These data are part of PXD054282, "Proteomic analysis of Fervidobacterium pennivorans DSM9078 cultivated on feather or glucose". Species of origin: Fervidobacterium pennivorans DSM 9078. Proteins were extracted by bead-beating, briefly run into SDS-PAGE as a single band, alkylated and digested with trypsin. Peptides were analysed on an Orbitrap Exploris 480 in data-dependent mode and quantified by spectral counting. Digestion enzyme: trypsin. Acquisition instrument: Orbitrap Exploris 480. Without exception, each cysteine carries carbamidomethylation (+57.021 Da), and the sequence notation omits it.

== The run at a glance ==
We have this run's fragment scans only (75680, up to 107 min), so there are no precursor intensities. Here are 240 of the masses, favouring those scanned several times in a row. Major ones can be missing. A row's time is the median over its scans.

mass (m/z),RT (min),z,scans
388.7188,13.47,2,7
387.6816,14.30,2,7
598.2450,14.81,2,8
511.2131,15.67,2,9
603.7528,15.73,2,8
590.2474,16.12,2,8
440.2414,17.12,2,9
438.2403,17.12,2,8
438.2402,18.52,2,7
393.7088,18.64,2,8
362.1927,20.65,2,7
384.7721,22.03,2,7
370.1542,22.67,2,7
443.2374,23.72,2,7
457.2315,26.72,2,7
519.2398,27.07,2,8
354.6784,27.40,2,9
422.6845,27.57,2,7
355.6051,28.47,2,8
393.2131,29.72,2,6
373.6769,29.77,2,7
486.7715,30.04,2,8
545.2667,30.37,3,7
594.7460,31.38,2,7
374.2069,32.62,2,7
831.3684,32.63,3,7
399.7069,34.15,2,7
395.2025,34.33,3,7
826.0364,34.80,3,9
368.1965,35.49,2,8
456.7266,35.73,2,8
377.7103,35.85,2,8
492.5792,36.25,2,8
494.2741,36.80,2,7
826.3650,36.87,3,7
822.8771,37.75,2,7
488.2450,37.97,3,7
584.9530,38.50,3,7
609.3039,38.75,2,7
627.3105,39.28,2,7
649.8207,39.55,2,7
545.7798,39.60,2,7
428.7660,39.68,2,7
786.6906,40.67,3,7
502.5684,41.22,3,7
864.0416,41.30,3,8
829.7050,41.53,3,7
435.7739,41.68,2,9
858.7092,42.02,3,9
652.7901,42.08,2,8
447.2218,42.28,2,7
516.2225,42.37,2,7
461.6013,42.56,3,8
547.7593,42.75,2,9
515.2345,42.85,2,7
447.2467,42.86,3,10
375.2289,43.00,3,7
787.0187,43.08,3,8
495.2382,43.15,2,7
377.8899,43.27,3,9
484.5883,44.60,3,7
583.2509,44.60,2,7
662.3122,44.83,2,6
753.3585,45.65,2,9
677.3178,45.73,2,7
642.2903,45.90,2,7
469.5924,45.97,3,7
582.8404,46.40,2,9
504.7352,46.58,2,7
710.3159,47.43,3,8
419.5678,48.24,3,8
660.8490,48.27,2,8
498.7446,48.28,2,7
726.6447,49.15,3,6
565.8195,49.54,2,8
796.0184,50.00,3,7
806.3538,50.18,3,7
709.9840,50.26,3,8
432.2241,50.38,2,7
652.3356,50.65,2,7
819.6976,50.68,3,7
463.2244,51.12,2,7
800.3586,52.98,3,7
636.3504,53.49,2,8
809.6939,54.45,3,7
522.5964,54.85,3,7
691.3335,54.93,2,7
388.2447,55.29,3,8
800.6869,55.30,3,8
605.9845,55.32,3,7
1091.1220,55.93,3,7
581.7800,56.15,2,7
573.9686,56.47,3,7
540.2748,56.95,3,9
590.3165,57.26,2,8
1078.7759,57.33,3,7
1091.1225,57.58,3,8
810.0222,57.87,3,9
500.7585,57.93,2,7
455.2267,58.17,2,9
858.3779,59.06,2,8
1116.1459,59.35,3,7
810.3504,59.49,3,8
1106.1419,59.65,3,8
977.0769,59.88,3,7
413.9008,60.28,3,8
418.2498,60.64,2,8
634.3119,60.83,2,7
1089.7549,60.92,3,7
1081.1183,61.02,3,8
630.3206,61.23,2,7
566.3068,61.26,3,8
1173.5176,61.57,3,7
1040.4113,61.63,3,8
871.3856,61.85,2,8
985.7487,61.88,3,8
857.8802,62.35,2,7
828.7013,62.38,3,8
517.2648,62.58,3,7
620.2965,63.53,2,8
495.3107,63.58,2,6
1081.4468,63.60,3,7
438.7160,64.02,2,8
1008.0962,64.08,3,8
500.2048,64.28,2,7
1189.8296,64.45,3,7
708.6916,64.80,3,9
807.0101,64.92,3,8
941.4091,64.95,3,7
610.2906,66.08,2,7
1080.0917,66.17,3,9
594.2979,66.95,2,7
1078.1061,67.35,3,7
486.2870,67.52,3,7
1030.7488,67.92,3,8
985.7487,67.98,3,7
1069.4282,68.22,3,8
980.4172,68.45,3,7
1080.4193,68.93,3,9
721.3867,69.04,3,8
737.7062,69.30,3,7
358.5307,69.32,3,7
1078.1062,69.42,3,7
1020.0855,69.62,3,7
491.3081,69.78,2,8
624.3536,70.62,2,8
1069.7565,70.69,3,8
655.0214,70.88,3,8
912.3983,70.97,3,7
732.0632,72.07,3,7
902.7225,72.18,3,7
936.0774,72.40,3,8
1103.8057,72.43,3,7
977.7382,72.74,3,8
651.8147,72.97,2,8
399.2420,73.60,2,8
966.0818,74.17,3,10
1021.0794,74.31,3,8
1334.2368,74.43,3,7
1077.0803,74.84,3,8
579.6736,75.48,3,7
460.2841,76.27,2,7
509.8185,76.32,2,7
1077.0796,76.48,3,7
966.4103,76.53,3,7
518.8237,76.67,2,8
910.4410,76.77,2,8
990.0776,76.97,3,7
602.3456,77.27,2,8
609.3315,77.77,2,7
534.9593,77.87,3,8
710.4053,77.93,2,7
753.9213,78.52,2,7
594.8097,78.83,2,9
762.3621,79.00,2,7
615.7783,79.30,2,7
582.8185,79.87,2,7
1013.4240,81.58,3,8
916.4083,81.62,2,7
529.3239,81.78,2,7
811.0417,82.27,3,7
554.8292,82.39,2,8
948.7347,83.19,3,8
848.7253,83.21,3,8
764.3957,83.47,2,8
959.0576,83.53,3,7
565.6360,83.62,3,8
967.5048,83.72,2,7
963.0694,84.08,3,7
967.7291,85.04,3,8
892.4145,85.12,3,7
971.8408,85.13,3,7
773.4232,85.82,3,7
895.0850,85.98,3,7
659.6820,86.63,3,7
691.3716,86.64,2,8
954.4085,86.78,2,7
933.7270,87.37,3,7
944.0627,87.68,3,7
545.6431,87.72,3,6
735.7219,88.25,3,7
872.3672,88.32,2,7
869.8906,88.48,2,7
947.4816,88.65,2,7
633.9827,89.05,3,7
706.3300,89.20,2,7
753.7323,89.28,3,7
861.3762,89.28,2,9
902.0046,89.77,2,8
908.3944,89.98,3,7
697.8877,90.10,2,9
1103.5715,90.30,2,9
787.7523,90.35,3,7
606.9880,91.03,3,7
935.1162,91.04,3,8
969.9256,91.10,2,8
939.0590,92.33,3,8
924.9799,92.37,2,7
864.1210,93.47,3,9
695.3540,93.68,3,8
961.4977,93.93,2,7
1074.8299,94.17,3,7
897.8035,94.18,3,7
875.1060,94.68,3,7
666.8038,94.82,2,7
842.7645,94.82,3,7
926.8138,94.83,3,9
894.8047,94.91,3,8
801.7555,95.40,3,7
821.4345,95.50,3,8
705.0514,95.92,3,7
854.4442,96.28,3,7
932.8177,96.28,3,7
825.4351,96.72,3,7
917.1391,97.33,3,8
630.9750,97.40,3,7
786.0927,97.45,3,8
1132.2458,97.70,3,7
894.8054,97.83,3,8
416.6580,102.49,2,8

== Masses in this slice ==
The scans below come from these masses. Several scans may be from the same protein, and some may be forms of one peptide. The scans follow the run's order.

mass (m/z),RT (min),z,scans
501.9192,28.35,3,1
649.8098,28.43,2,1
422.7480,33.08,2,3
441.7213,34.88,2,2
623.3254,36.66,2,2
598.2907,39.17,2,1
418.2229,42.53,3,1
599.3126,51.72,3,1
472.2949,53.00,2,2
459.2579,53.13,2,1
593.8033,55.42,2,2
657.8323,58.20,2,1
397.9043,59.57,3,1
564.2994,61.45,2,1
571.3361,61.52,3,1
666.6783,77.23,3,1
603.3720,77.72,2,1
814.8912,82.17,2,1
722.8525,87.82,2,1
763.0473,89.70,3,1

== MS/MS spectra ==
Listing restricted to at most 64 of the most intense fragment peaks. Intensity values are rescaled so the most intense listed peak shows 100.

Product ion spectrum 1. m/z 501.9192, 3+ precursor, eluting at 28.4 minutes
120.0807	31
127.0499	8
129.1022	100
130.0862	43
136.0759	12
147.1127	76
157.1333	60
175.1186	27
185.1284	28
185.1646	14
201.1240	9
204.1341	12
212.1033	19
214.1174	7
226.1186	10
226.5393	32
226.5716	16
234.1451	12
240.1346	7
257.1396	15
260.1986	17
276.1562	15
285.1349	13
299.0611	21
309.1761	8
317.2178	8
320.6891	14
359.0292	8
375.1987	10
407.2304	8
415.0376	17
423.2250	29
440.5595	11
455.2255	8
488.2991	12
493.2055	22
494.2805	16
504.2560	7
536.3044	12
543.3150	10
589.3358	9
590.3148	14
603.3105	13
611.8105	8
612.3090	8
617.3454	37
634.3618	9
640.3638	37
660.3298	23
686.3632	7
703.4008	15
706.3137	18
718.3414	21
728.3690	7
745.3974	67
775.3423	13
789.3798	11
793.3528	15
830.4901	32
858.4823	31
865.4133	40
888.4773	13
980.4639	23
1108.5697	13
Best candidate: RPSYSDSAPPDLAK
How sure: probable, 90%
Fragment ions: y1 +K (147.1127), y5 (543.3150), y6 +P (640.3638), y6++ (320.6891), b4 (504.2560), b6 +SD (706.3137), b7 +S (793.3528), y1-H2O (129.1022), y1-NH3 (130.0862), y2-NH3 (201.1240), b7-H2O (775.3423), imm(Y) (136.0759)
Probable co-eluting peptide: IAPNKDGNSAIFEK (3+), giving b2 (185.1284), y2 (276.1562), y3 (423.2250), y4 (536.3044), y9 (980.4639), y10 (1108.5697)

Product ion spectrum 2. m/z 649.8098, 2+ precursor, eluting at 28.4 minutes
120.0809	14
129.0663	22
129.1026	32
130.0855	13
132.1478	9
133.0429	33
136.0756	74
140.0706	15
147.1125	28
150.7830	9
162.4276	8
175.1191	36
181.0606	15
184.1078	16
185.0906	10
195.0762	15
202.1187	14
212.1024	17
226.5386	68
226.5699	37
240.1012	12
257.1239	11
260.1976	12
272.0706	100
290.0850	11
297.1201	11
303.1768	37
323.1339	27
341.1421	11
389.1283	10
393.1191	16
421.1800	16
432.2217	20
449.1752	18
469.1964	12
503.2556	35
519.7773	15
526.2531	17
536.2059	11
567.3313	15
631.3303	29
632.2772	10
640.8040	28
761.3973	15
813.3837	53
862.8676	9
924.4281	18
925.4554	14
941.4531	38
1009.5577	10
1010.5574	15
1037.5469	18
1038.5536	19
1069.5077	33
Best candidate: QTQQYFAEQR
How sure: confident, 99%
Fragment ions: y1 +R (175.1191), y2 +Q (303.1768), y3 +E (432.2217), y4 +A (503.2556), y6 +YF (813.3837), y7 +Q (941.4531), y8 +Q (1069.5077), y7-NH3 (924.4281), y8-H2O++ (526.2531), b2-H2O (212.1024), b3-NH3 (341.1421), b4-NH3 (469.1964), b5-NH3 (632.2772), a2 (202.1187), prec-H2O++ (640.8040), imm(F) (120.0809), imm(Y) (136.0756)

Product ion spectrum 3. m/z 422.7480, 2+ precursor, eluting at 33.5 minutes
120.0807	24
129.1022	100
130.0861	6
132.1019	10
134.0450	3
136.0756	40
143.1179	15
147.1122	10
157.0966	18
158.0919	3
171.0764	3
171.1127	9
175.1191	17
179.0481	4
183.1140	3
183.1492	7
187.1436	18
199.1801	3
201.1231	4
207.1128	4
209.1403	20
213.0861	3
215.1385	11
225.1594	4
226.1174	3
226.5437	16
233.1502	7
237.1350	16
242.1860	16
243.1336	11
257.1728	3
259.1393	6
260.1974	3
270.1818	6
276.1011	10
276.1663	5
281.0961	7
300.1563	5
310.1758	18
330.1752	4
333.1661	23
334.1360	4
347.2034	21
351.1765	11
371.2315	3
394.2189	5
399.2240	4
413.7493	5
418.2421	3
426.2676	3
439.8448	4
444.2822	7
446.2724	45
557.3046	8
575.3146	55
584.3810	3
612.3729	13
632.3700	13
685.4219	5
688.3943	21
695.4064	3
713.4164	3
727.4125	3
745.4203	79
Best candidate: VGLEVATR
How sure: confident, 99%
Fragment ions: y1 +R (175.1191), y2 +T (276.1663), y3 +A (347.2034), y4 +V (446.2724), y5 +E (575.3146), y6 +L (688.3943), y7 +G (745.4203), b2 +VG (157.0966), b3 +L (270.1818), b4 +E (399.2240), y1-NH3 (158.0919), y2-NH3 (259.1393), y3-NH3 (330.1752), y5-H2O (557.3046), y7-H2O (727.4125), a2 (129.1022), a3 (242.1860), a4 (371.2315), int(GL-CO) (143.1179), int(GL) (171.1127), int(LE-CO) (215.1385), int(LE) (243.1336), int(GLE) (300.1563)

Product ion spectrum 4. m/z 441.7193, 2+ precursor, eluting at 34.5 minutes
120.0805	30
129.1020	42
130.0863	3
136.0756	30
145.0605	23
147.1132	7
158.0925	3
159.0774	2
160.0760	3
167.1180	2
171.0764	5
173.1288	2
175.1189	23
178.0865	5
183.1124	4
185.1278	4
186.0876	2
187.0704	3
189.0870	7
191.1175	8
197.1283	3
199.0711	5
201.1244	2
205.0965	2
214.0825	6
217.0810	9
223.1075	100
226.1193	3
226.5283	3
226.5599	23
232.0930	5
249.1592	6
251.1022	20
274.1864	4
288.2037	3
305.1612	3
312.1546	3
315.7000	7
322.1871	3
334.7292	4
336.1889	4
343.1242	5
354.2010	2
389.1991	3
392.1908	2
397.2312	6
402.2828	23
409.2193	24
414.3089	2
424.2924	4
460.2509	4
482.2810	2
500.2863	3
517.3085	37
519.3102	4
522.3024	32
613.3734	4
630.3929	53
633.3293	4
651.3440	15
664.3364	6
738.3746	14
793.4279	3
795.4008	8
Best candidate: SGSELSFR
How sure: confident, 99%
Fragment ions: y1 +R (175.1189), y2 +F (322.1871), y3 +S (409.2193), y4 +L (522.3024), y5 +E (651.3440), y6 +S (738.3746), y7 +G (795.4008), b2 +SG (145.0605), b3 +S (232.0930), y1-NH3 (158.0925), y2-NH3 (305.1612), y3-NH3 (392.1908), y5-H2O (633.3293), y7-H2O++ (389.1991), b3-H2O (214.0825), b4-H2O (343.1242), imm(F) (120.0805)

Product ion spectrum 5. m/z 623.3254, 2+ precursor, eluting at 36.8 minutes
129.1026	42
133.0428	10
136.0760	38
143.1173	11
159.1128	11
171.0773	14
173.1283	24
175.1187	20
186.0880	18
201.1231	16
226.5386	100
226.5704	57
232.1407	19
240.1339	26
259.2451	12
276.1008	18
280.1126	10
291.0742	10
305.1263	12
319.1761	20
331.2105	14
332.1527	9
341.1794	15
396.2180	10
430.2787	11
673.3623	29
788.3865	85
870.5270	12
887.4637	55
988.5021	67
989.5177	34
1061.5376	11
Best candidate: ASVTVDNEVVGR
How sure: confident, 99%
Fragment ions: y1 +R (175.1187), y2 +G (232.1407), y3 +V (331.2105), y4 +V (430.2787), y6 +NE (673.3623), y7 +D (788.3865), y8 +V (887.4637), y9 +T (988.5021), b3-H2O (240.1339), b4-H2O (341.1794), int(VT-CO) (173.1283), int(VT) (201.1231)

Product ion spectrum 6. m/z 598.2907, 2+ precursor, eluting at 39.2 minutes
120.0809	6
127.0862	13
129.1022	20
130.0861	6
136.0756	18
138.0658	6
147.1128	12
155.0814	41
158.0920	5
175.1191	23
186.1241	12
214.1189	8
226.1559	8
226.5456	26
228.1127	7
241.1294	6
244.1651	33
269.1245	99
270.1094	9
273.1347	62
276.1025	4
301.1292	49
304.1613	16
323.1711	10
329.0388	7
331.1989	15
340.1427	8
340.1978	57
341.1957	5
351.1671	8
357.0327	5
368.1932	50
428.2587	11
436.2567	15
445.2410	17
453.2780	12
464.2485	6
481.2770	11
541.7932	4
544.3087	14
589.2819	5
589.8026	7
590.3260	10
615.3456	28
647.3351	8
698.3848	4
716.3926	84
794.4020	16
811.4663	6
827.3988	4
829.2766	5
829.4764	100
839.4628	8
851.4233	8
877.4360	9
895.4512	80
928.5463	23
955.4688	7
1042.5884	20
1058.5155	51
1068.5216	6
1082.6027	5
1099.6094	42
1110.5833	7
Best candidate: HYTFTIEER
How sure: confident, 99%
Fragment ions: y1 +R (175.1191), y2 +E (304.1613), y5 +TIE (647.3351), y6 +F (794.4020), y7 +T (895.4512), y8 +Y (1058.5155), b2 +HY (301.1292), y1-NH3 (158.0920), y7-H2O (877.4360), a2 (273.1347), prec-H2O++ (589.2819), imm(F) (120.0809), imm(Y) (136.0756)

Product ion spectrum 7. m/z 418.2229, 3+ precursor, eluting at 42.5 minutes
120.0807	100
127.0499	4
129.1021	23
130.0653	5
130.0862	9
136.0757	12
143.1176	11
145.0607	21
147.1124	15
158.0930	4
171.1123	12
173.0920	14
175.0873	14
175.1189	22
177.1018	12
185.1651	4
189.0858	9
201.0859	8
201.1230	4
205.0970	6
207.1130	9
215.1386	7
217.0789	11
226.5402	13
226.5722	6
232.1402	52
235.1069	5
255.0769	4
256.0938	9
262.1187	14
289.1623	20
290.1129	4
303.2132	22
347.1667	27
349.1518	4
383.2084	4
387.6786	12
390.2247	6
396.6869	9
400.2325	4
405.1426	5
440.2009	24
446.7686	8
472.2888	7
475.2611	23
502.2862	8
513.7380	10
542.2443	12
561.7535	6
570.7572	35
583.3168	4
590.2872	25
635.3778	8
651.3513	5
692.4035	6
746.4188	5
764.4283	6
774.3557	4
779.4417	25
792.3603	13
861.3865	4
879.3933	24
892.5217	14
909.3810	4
Against scan 4, this peptide measures about 370.22 Da heavier. The peaks in common include scan 4's b2. Moved by the same mass: scan 4's y2 to 692.4035 (y5 here), y3 to 779.4417 (y6 here), y4 to 892.5217 (y7 here).
Best candidate: SGSELSFRIEK
How sure: confident, 99%
Fragment ions: y1 +K (147.1124), y5 (692.4035), y6 +S (779.4417), y6++ (390.2247), y7 +L (892.5217), y7++ (446.7686), y10++ +GSE (583.3168), b2 +SG (145.0607), y1-H2O (129.1021), y1-NH3 (130.0862), y8-H2O++ (502.2862), b2-H2O (127.0499), imm(F) (120.0807)

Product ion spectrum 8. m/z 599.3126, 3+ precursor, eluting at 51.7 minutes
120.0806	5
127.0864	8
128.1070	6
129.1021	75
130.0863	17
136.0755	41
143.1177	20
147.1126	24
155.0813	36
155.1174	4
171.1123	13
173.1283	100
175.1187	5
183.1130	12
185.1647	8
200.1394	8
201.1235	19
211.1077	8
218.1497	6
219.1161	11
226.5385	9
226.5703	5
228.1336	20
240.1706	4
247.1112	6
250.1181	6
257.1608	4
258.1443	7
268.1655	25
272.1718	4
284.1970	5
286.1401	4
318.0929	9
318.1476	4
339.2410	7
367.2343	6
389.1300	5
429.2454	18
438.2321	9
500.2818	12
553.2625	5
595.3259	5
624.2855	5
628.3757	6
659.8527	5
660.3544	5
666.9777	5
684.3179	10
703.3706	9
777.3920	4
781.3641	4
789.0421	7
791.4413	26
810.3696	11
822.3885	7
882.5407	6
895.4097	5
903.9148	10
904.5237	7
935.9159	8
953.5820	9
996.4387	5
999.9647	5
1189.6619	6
Best candidate: LNYSEGDLIYKAPNAK
How sure: confident, 99%
Fragment ions: y1 +K (147.1126), y2 +A (218.1497), y4 +PN (429.2454), y5 +A (500.2818), y6 +K (628.3757), y7 +Y (791.4413), y8 +I (904.5237), y11 +GDL (1189.6619), y11++ (595.3259), y12++ +E (659.8527), y13++ +S (703.3706), b2 +LN (228.1336), y1-H2O (129.1021), y1-NH3 (130.0863), y2-NH3 (201.1235), b2-NH3 (211.1077), a2 (200.1394), int(GDL) (286.1401), int(SEGD) (389.1300), imm(Y) (136.0755), y12++ isotope (660.3544)

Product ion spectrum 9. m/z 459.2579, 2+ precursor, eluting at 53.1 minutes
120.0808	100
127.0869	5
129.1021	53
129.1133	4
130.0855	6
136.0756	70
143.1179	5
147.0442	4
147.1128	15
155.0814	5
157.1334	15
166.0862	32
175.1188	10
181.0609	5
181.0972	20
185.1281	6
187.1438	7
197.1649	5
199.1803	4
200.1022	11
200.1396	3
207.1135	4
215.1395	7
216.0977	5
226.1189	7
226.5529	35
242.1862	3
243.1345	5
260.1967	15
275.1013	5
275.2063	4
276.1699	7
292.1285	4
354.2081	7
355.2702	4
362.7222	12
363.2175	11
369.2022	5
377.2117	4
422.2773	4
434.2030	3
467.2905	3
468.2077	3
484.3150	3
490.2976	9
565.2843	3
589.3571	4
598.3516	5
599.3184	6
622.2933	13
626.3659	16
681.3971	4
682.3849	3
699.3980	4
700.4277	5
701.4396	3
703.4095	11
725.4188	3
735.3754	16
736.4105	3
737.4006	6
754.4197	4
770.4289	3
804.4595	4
Best candidate: none found

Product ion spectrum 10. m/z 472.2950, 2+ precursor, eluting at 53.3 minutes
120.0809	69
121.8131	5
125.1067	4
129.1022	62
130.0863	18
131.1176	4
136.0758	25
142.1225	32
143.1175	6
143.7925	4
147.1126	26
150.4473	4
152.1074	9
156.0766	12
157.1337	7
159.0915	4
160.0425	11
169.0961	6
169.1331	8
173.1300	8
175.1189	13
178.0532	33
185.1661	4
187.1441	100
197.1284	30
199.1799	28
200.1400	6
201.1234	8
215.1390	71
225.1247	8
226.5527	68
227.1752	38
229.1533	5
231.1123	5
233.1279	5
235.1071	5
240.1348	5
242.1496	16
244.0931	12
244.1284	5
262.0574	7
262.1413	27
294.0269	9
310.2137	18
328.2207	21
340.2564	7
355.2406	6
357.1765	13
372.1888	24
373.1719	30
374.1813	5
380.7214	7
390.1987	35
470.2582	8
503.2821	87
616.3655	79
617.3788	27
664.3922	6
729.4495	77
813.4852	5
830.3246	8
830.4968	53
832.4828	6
Best candidate: ITIILQDK
How sure: confident, 99%
Fragment ions: y1 +K (147.1126), y2 +D (262.1413), y3 +Q (390.1987), y4 +L (503.2821), y5 +I (616.3655), y6 +I (729.4495), y7 +T (830.4968), b2 +IT (215.1390), b3 +I (328.2207), y1-H2O (129.1022), y1-NH3 (130.0863), y2-H2O (244.1284), y3-H2O (372.1888), y3-NH3 (373.1719), b2-H2O (197.1284), b3-H2O (310.2137), a2 (187.1441), int(II-CO) (199.1799), int(II) (227.1752), int(LQ) (242.1496), int(QD) (244.0931), int(IIL) (340.2564), int(LQD) (357.1765), int(ILQD) (470.2582)

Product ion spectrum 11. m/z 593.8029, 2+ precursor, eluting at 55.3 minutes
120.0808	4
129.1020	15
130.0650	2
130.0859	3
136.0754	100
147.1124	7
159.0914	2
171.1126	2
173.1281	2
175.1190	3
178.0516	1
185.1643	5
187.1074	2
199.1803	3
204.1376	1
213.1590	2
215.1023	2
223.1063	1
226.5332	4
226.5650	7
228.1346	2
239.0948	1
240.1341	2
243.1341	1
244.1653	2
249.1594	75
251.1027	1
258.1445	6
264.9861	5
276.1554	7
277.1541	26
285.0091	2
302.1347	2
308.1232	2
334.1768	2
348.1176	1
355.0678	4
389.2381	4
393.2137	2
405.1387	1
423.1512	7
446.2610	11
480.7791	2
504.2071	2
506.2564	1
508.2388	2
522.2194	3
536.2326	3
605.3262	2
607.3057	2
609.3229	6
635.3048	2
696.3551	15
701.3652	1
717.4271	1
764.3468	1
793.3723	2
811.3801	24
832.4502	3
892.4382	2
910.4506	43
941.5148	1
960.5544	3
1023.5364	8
Best candidate: YLVDSYGIEK
How sure: confident, 99%
Fragment ions: y1 +K (147.1124), y2 +E (276.1554), y3 +I (389.2381), y4 +G (446.2610), y5 +Y (609.3229), y6 +S (696.3551), y7 +D (811.3801), y8 +V (910.4506), y9 +L (1023.5364), b2 +YL (277.1541), y1-H2O (129.1020), y1-NH3 (130.0859), y2-H2O (258.1445), y7-H2O (793.3723), y8-H2O (892.4382), a2 (249.1594), int(GI) (171.1126), int(LV-CO) (185.1643), int(VD-CO) (187.1074), int(LV) (213.1590), int(VD) (215.1023), int(SY-CO) (223.1063), int(IE) (243.1341), int(SY) (251.1027), int(VDS) (302.1347), int(SYG) (308.1232), int(YGI) (334.1768), int(DSYG) (423.1512), imm(Y) (136.0754)

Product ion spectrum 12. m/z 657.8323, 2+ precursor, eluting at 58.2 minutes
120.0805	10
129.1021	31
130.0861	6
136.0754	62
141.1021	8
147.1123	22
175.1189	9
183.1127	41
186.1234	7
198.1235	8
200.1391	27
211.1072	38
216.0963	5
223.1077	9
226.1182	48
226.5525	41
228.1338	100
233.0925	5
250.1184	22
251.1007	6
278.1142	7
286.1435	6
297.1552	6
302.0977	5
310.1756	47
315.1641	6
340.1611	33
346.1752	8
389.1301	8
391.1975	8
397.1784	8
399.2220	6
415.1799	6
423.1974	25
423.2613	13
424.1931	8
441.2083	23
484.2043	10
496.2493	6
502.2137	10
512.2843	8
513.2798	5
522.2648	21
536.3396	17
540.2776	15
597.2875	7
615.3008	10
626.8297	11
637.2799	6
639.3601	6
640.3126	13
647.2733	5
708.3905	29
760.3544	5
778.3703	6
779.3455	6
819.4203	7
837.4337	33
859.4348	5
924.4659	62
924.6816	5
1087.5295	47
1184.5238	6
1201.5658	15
Against scan 8, the neutral mass is about 481.27 Da lighter. Shared peaks include that scan's b2 and y1. Moved by the same mass: scan 8's y7 to 310.1756 (y2 here), y8 to 423.2613 (y3 here), y11 to 708.3905 (y6 here).
Best candidate: LNYSEGDLIYK
How sure: confident, 99%
Fragment ions: y1 +K (147.1123), y2 +Y (310.1756), y3 +I (423.2613), y4 +L (536.3396), y6 +GD (708.3905), y7 +E (837.4337), y8 +S (924.4659), y9 +Y (1087.5295), y10 +N (1201.5658), b2 +LN (228.1338), b3 +Y (391.1975), y1-H2O (129.1021), y1-NH3 (130.0861), y7-H2O (819.4203), b2-NH3 (211.1072), a2 (200.1391), int(YS-CO) (223.1077), int(YS-H2O) (233.0925), int(NY-CO) (250.1184), int(YS) (251.1007), int(NY) (278.1142), int(EGD) (302.0977), int(SEGD) (389.1301), int(GDLI) (399.2220), int(EGDL) (415.1799), imm(Y) (136.0754)

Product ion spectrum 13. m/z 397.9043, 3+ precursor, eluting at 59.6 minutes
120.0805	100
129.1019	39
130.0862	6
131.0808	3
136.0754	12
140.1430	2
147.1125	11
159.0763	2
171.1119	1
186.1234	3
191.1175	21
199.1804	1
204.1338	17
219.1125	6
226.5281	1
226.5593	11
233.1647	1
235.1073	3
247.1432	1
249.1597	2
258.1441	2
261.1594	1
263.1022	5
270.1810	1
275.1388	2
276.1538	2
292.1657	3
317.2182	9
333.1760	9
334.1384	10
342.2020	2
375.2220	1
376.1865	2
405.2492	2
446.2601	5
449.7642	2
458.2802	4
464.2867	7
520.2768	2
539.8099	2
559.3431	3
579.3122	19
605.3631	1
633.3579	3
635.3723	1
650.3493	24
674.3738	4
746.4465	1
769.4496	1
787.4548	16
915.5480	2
Best candidate: IYKLDLLGEK
How sure: confident, 99%
Fragment ions: y1 +K (147.1125), y2 +E (276.1538), y3 +G (333.1760), y4 +L (446.2601), y5 +L (559.3431), y6 +D (674.3738), y7 +L (787.4548), y8 +K (915.5480), y8++ (458.2802), y9++ +Y (539.8099), b3 +IYK (405.2492), b5 +LD (633.3579), b6 +L (746.4465), y1-H2O (129.1019), y1-NH3 (130.0862), y2-H2O (258.1441), y7-H2O (769.4496), y8-NH3++ (449.7642), a2 (249.1597), a5 (605.3631), int(LDL) (342.2020), int(YKLD) (520.2768), imm(Y) (136.0754)

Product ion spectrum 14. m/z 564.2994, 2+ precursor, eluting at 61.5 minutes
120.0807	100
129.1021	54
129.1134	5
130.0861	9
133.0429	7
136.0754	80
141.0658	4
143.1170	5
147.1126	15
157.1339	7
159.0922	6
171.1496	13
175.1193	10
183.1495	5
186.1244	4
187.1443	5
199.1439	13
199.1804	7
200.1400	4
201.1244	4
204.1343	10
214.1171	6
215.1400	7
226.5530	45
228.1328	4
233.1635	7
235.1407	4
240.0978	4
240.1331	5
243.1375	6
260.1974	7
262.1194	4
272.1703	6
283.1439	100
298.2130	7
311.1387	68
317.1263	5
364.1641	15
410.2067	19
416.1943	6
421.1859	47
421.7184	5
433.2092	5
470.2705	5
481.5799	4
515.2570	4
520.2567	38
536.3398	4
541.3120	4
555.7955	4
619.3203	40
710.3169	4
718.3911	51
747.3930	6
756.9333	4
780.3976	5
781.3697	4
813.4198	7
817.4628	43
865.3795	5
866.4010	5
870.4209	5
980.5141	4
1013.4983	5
Best candidate: FYVVVVGCGK
How sure: confident, 99%
Fragment ions: y1 +K (147.1126), y2 +G (204.1343), y3 +C (364.1641), y4 +G (421.1859), y5 +V (520.2567), y6 +V (619.3203), y7 +V (718.3911), y8 +V (817.4628), y9 +Y (980.5141), b2 +FY (311.1387), b3 +V (410.2067), y1-H2O (129.1021), y1-NH3 (130.0861), y2-H2O (186.1244), a2 (283.1439), int(VV-CO) (171.1496), int(VV) (199.1439), int(VVV) (298.2130), int(VGC) (317.1263), int(VVGC) (416.1943), imm(F) (120.0807), imm(C(cam)) (133.0429), imm(Y) (136.0754)

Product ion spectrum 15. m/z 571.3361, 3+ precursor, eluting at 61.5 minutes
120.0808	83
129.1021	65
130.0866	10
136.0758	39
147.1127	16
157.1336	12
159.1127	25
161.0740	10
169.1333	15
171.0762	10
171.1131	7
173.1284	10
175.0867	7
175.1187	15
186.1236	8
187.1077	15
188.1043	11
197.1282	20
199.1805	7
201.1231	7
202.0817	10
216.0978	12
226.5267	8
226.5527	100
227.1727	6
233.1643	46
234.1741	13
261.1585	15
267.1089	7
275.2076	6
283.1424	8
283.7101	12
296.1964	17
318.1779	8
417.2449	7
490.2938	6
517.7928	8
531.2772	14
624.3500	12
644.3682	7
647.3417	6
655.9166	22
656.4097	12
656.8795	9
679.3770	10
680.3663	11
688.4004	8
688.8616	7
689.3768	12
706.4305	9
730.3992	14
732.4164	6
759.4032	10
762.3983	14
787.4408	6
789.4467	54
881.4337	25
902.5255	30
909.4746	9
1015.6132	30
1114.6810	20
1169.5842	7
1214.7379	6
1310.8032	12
Best candidate: VSNTPVVLLGIENTKK
How sure: confident, 99%
Fragment ions: y1 +K (147.1127), y2 +K (275.2076), y4 +NT (490.2938), y7 +GIE (789.4467), y8 +L (902.5255), y9 +L (1015.6132), y10 +V (1114.6810), y12 +PV (1310.8032), y13++ +T (706.4305), b2 +VS (187.1077), y1-H2O (129.1021), y1-NH3 (130.0866), b3-H2O (283.1424), b7-H2O (679.3770), b7-NH3 (680.3663), a2 (159.1127), int(PVV) (296.1964)

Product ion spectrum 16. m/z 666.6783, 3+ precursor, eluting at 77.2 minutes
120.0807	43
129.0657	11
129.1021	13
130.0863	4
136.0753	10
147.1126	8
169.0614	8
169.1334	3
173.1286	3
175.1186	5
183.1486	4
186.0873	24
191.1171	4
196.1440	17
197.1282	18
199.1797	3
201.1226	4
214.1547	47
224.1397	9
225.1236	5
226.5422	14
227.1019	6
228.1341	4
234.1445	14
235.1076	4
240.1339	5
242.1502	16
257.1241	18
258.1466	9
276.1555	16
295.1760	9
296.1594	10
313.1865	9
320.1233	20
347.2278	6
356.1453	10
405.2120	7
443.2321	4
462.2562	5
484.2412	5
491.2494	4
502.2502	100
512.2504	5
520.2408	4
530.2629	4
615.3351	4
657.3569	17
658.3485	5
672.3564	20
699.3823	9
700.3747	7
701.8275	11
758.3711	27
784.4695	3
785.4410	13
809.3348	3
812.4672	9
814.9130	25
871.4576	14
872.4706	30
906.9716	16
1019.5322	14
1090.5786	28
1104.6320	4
Best candidate: GQALIISQFTLYGDCRR
How sure: probable, 90%
Fragment ions: y1 +R (175.1186), y3 +CR (491.2494), y11++ (701.8275), y12++ +I (758.3711), y13++ +I (814.9130), y14++ +L (871.4576), y15++ +A (906.9716), b2 +GQ (186.0873), b3 +A (257.1241), y6-NH3 (809.3348), b2-NH3 (169.0614), imm(F) (120.0807), imm(Y) (136.0753)
Probable co-eluting peptide: QIAFSLGIPEEK (2+), giving y1 (147.1126), b2 (242.1502), y2 (276.1555), b3 (313.1865), y4 (502.2502), y5 (615.3351), y6 (672.3564), y7 (785.4410), y8 (872.4706), y9 (1019.5322), y10 (1090.5786)

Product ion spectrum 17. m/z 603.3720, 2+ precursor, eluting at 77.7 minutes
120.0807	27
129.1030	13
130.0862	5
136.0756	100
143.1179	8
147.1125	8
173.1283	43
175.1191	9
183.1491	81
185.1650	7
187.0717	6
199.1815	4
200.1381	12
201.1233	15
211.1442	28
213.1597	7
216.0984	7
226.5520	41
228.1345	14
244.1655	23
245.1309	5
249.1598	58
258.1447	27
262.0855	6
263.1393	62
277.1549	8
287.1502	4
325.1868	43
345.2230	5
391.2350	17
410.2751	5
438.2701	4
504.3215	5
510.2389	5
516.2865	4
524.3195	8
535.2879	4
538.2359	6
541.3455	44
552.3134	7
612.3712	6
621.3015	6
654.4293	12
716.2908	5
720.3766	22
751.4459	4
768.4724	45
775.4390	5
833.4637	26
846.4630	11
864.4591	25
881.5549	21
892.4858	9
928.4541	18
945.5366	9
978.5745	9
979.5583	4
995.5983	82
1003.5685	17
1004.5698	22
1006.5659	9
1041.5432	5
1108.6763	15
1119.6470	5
Best candidate: PININIPVGLR
How sure: confident, 99%
Fragment ions: y1 +R (175.1191), y3 +GL (345.2230), y5 +PV (541.3455), y6 +I (654.4293), y7 +N (768.4724), y8 +I (881.5549), y9 +N (995.5983), y10 +I (1108.6763), b2 +PI (211.1442), b3 +N (325.1868), b4 +I (438.2701), b5 +N (552.3134), y5-NH3 (524.3195), y7-NH3 (751.4459), y9-NH3 (978.5745), b5-NH3 (535.2879), a2 (183.1491), a4 (410.2751)

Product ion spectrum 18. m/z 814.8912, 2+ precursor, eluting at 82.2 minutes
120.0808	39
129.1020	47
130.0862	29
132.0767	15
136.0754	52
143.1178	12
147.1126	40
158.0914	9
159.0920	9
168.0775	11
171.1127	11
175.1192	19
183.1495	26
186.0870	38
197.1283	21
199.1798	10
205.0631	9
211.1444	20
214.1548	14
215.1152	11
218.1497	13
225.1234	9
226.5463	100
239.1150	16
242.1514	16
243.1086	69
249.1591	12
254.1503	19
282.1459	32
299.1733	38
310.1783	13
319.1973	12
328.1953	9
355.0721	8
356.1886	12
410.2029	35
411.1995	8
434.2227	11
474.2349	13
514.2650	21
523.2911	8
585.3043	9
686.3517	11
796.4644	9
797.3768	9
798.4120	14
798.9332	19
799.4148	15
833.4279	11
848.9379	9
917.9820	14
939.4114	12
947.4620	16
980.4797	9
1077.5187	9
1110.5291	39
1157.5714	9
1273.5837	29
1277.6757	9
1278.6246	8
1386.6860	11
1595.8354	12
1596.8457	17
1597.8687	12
Best candidate: GGQLYYNFTAGFYK
How sure: confident, 99%
Fragment ions: y1 +K (147.1126), y2 +Y (310.1783), y4 +GF (514.2650), y5 +A (585.3043), y6 +T (686.3517), y7 +F (833.4279), y8 +N (947.4620), y8++ (474.2349), y9 +Y (1110.5291), y10 +Y (1273.5837), y11 +L (1386.6860), b3 +GGQ (243.1086), b4 +L (356.1886), y1-H2O (129.1020), y1-NH3 (130.0862), a3 (215.1152), a4 (328.1953), int(GQL) (299.1733), imm(F) (120.0808), imm(Y) (136.0754)

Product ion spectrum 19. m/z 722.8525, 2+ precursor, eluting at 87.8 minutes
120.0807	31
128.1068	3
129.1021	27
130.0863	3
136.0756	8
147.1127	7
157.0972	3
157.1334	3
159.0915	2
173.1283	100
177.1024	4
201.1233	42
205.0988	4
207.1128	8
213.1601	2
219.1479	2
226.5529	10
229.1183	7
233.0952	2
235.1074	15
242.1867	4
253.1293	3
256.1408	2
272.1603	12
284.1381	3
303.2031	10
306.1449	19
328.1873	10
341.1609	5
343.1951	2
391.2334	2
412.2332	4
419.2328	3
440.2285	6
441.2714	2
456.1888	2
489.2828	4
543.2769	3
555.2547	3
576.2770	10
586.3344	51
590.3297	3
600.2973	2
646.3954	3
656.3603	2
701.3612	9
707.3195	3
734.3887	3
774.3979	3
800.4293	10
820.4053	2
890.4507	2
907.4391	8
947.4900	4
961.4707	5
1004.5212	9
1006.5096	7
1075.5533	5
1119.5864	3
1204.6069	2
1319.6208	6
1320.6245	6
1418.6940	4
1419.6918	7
Best candidate: no peptide assigned
Part of the spectrum fits: SIAYAIKVDEAGFVDPWGVK (3+), giving y1 (147.1127), b2 (201.1233), b3 (272.1603), y3 (303.2031), y4 (489.2828), y5 (586.3344), y6 (701.3612), y7 (800.4293), y9 (1004.5212), y10 (1075.5533), y11 (1204.6069), y12 (1319.6208), y13 (1418.6940)

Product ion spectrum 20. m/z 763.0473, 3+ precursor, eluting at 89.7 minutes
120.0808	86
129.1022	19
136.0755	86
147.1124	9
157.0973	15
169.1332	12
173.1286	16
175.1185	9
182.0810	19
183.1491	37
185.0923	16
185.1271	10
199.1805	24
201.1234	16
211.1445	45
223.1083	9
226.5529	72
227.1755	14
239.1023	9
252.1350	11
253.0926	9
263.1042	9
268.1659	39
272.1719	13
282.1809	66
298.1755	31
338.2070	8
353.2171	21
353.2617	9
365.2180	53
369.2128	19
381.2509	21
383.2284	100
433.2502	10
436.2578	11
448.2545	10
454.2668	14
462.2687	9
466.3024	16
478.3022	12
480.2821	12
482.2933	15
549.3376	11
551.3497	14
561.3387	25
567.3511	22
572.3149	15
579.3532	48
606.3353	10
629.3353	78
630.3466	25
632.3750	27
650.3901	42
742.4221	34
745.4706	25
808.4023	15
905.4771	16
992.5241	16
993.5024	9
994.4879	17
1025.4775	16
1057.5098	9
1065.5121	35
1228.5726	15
Best candidate: LGVYCVEFGPATSYIGSVNPR selected as M+1
How sure: probable, 90%
Fragment ions: y1 +R (175.1185), y2 +P (272.1719), y5 +SVN (572.3149), y6 +G (629.3353), y7 +I (742.4221), y8 +Y (905.4771), y9 +S (992.5241), b4 (433.2502), b9 (1025.4775), imm(F) (120.0808), imm(Y) (136.0755)

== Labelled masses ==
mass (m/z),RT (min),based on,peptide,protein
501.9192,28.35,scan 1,RPSYSDSAPPDLAK,dtd
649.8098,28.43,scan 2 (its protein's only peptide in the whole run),QTQQYFAEQR,"PLP-dependent enzyme, histidinol-phosphate/aromatic aminotransferase or cobyric acid decarboxylase (H9UE20) (rests on one peptide)"
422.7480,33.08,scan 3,VGLEVATR,"K+ transport system, NAD-binding component (H9UER0)"
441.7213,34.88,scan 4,SGSELSFR,Uncharacterized protein (H9UCM5)
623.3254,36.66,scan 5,ASVTVDNEVVGR,dtd
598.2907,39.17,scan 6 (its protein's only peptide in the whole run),HYTFTIEER,coaD (rests on one peptide)
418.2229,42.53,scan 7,SGSELSFRIEK,Uncharacterized protein (H9UCM5)
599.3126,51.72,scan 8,LNYSEGDLIYKAPNAK,Uncharacterized protein (H9UCM5)
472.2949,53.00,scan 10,ITIILQDK,Uncharacterized protein (H9UCM5)
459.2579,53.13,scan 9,unassigned,-
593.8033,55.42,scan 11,YLVDSYGIEK,Uncharacterized protein (H9UCM5)
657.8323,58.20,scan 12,LNYSEGDLIYK,Uncharacterized protein (H9UCM5)
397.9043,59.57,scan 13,IYKLDLLGEK,Uncharacterized protein (H9UCM5)
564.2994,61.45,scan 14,FYVVVVGCGK,"K+ transport system, NAD-binding component (H9UER0)"
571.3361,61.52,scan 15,VSNTPVVLLGIENTKK,BFN domain-containing protein (H9UCZ8)
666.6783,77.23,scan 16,GQALIISQFTLYGDCRR,dtd
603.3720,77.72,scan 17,PININIPVGLR,"K+ transport system, NAD-binding component (H9UER0)"
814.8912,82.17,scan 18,GGQLYYNFTAGFYK,Uncharacterized protein (H9UCM5)
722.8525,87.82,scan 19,unassigned,-
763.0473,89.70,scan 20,LGVYCVEFGPATSYIGSVNPR selected as M+1,Uncharacterized protein (H9UCM5)

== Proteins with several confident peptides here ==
- Scans 1, 5 and 16: 3 peptides of D-aminoacyl-tRNA deacylase (dtd, H9UD46). These scans cover residues 11-22, 71-87 and 90-103 of its 149 residues.
- Scans 3, 14 and 17: 3 peptides of K+ transport system, NAD-binding component (Ferpe_1954, H9UER0). These scans cover residues 5-33 of its 157 residues.
- Scans 4, 7, 8, 10, 11, 12, 13, 18 and 20: 9 peptides of Uncharacterized protein (Ferpe_1171, H9UCM5). These scans cover residues 78-85, 214-237, 284-330 and 559-569 of its 886 residues.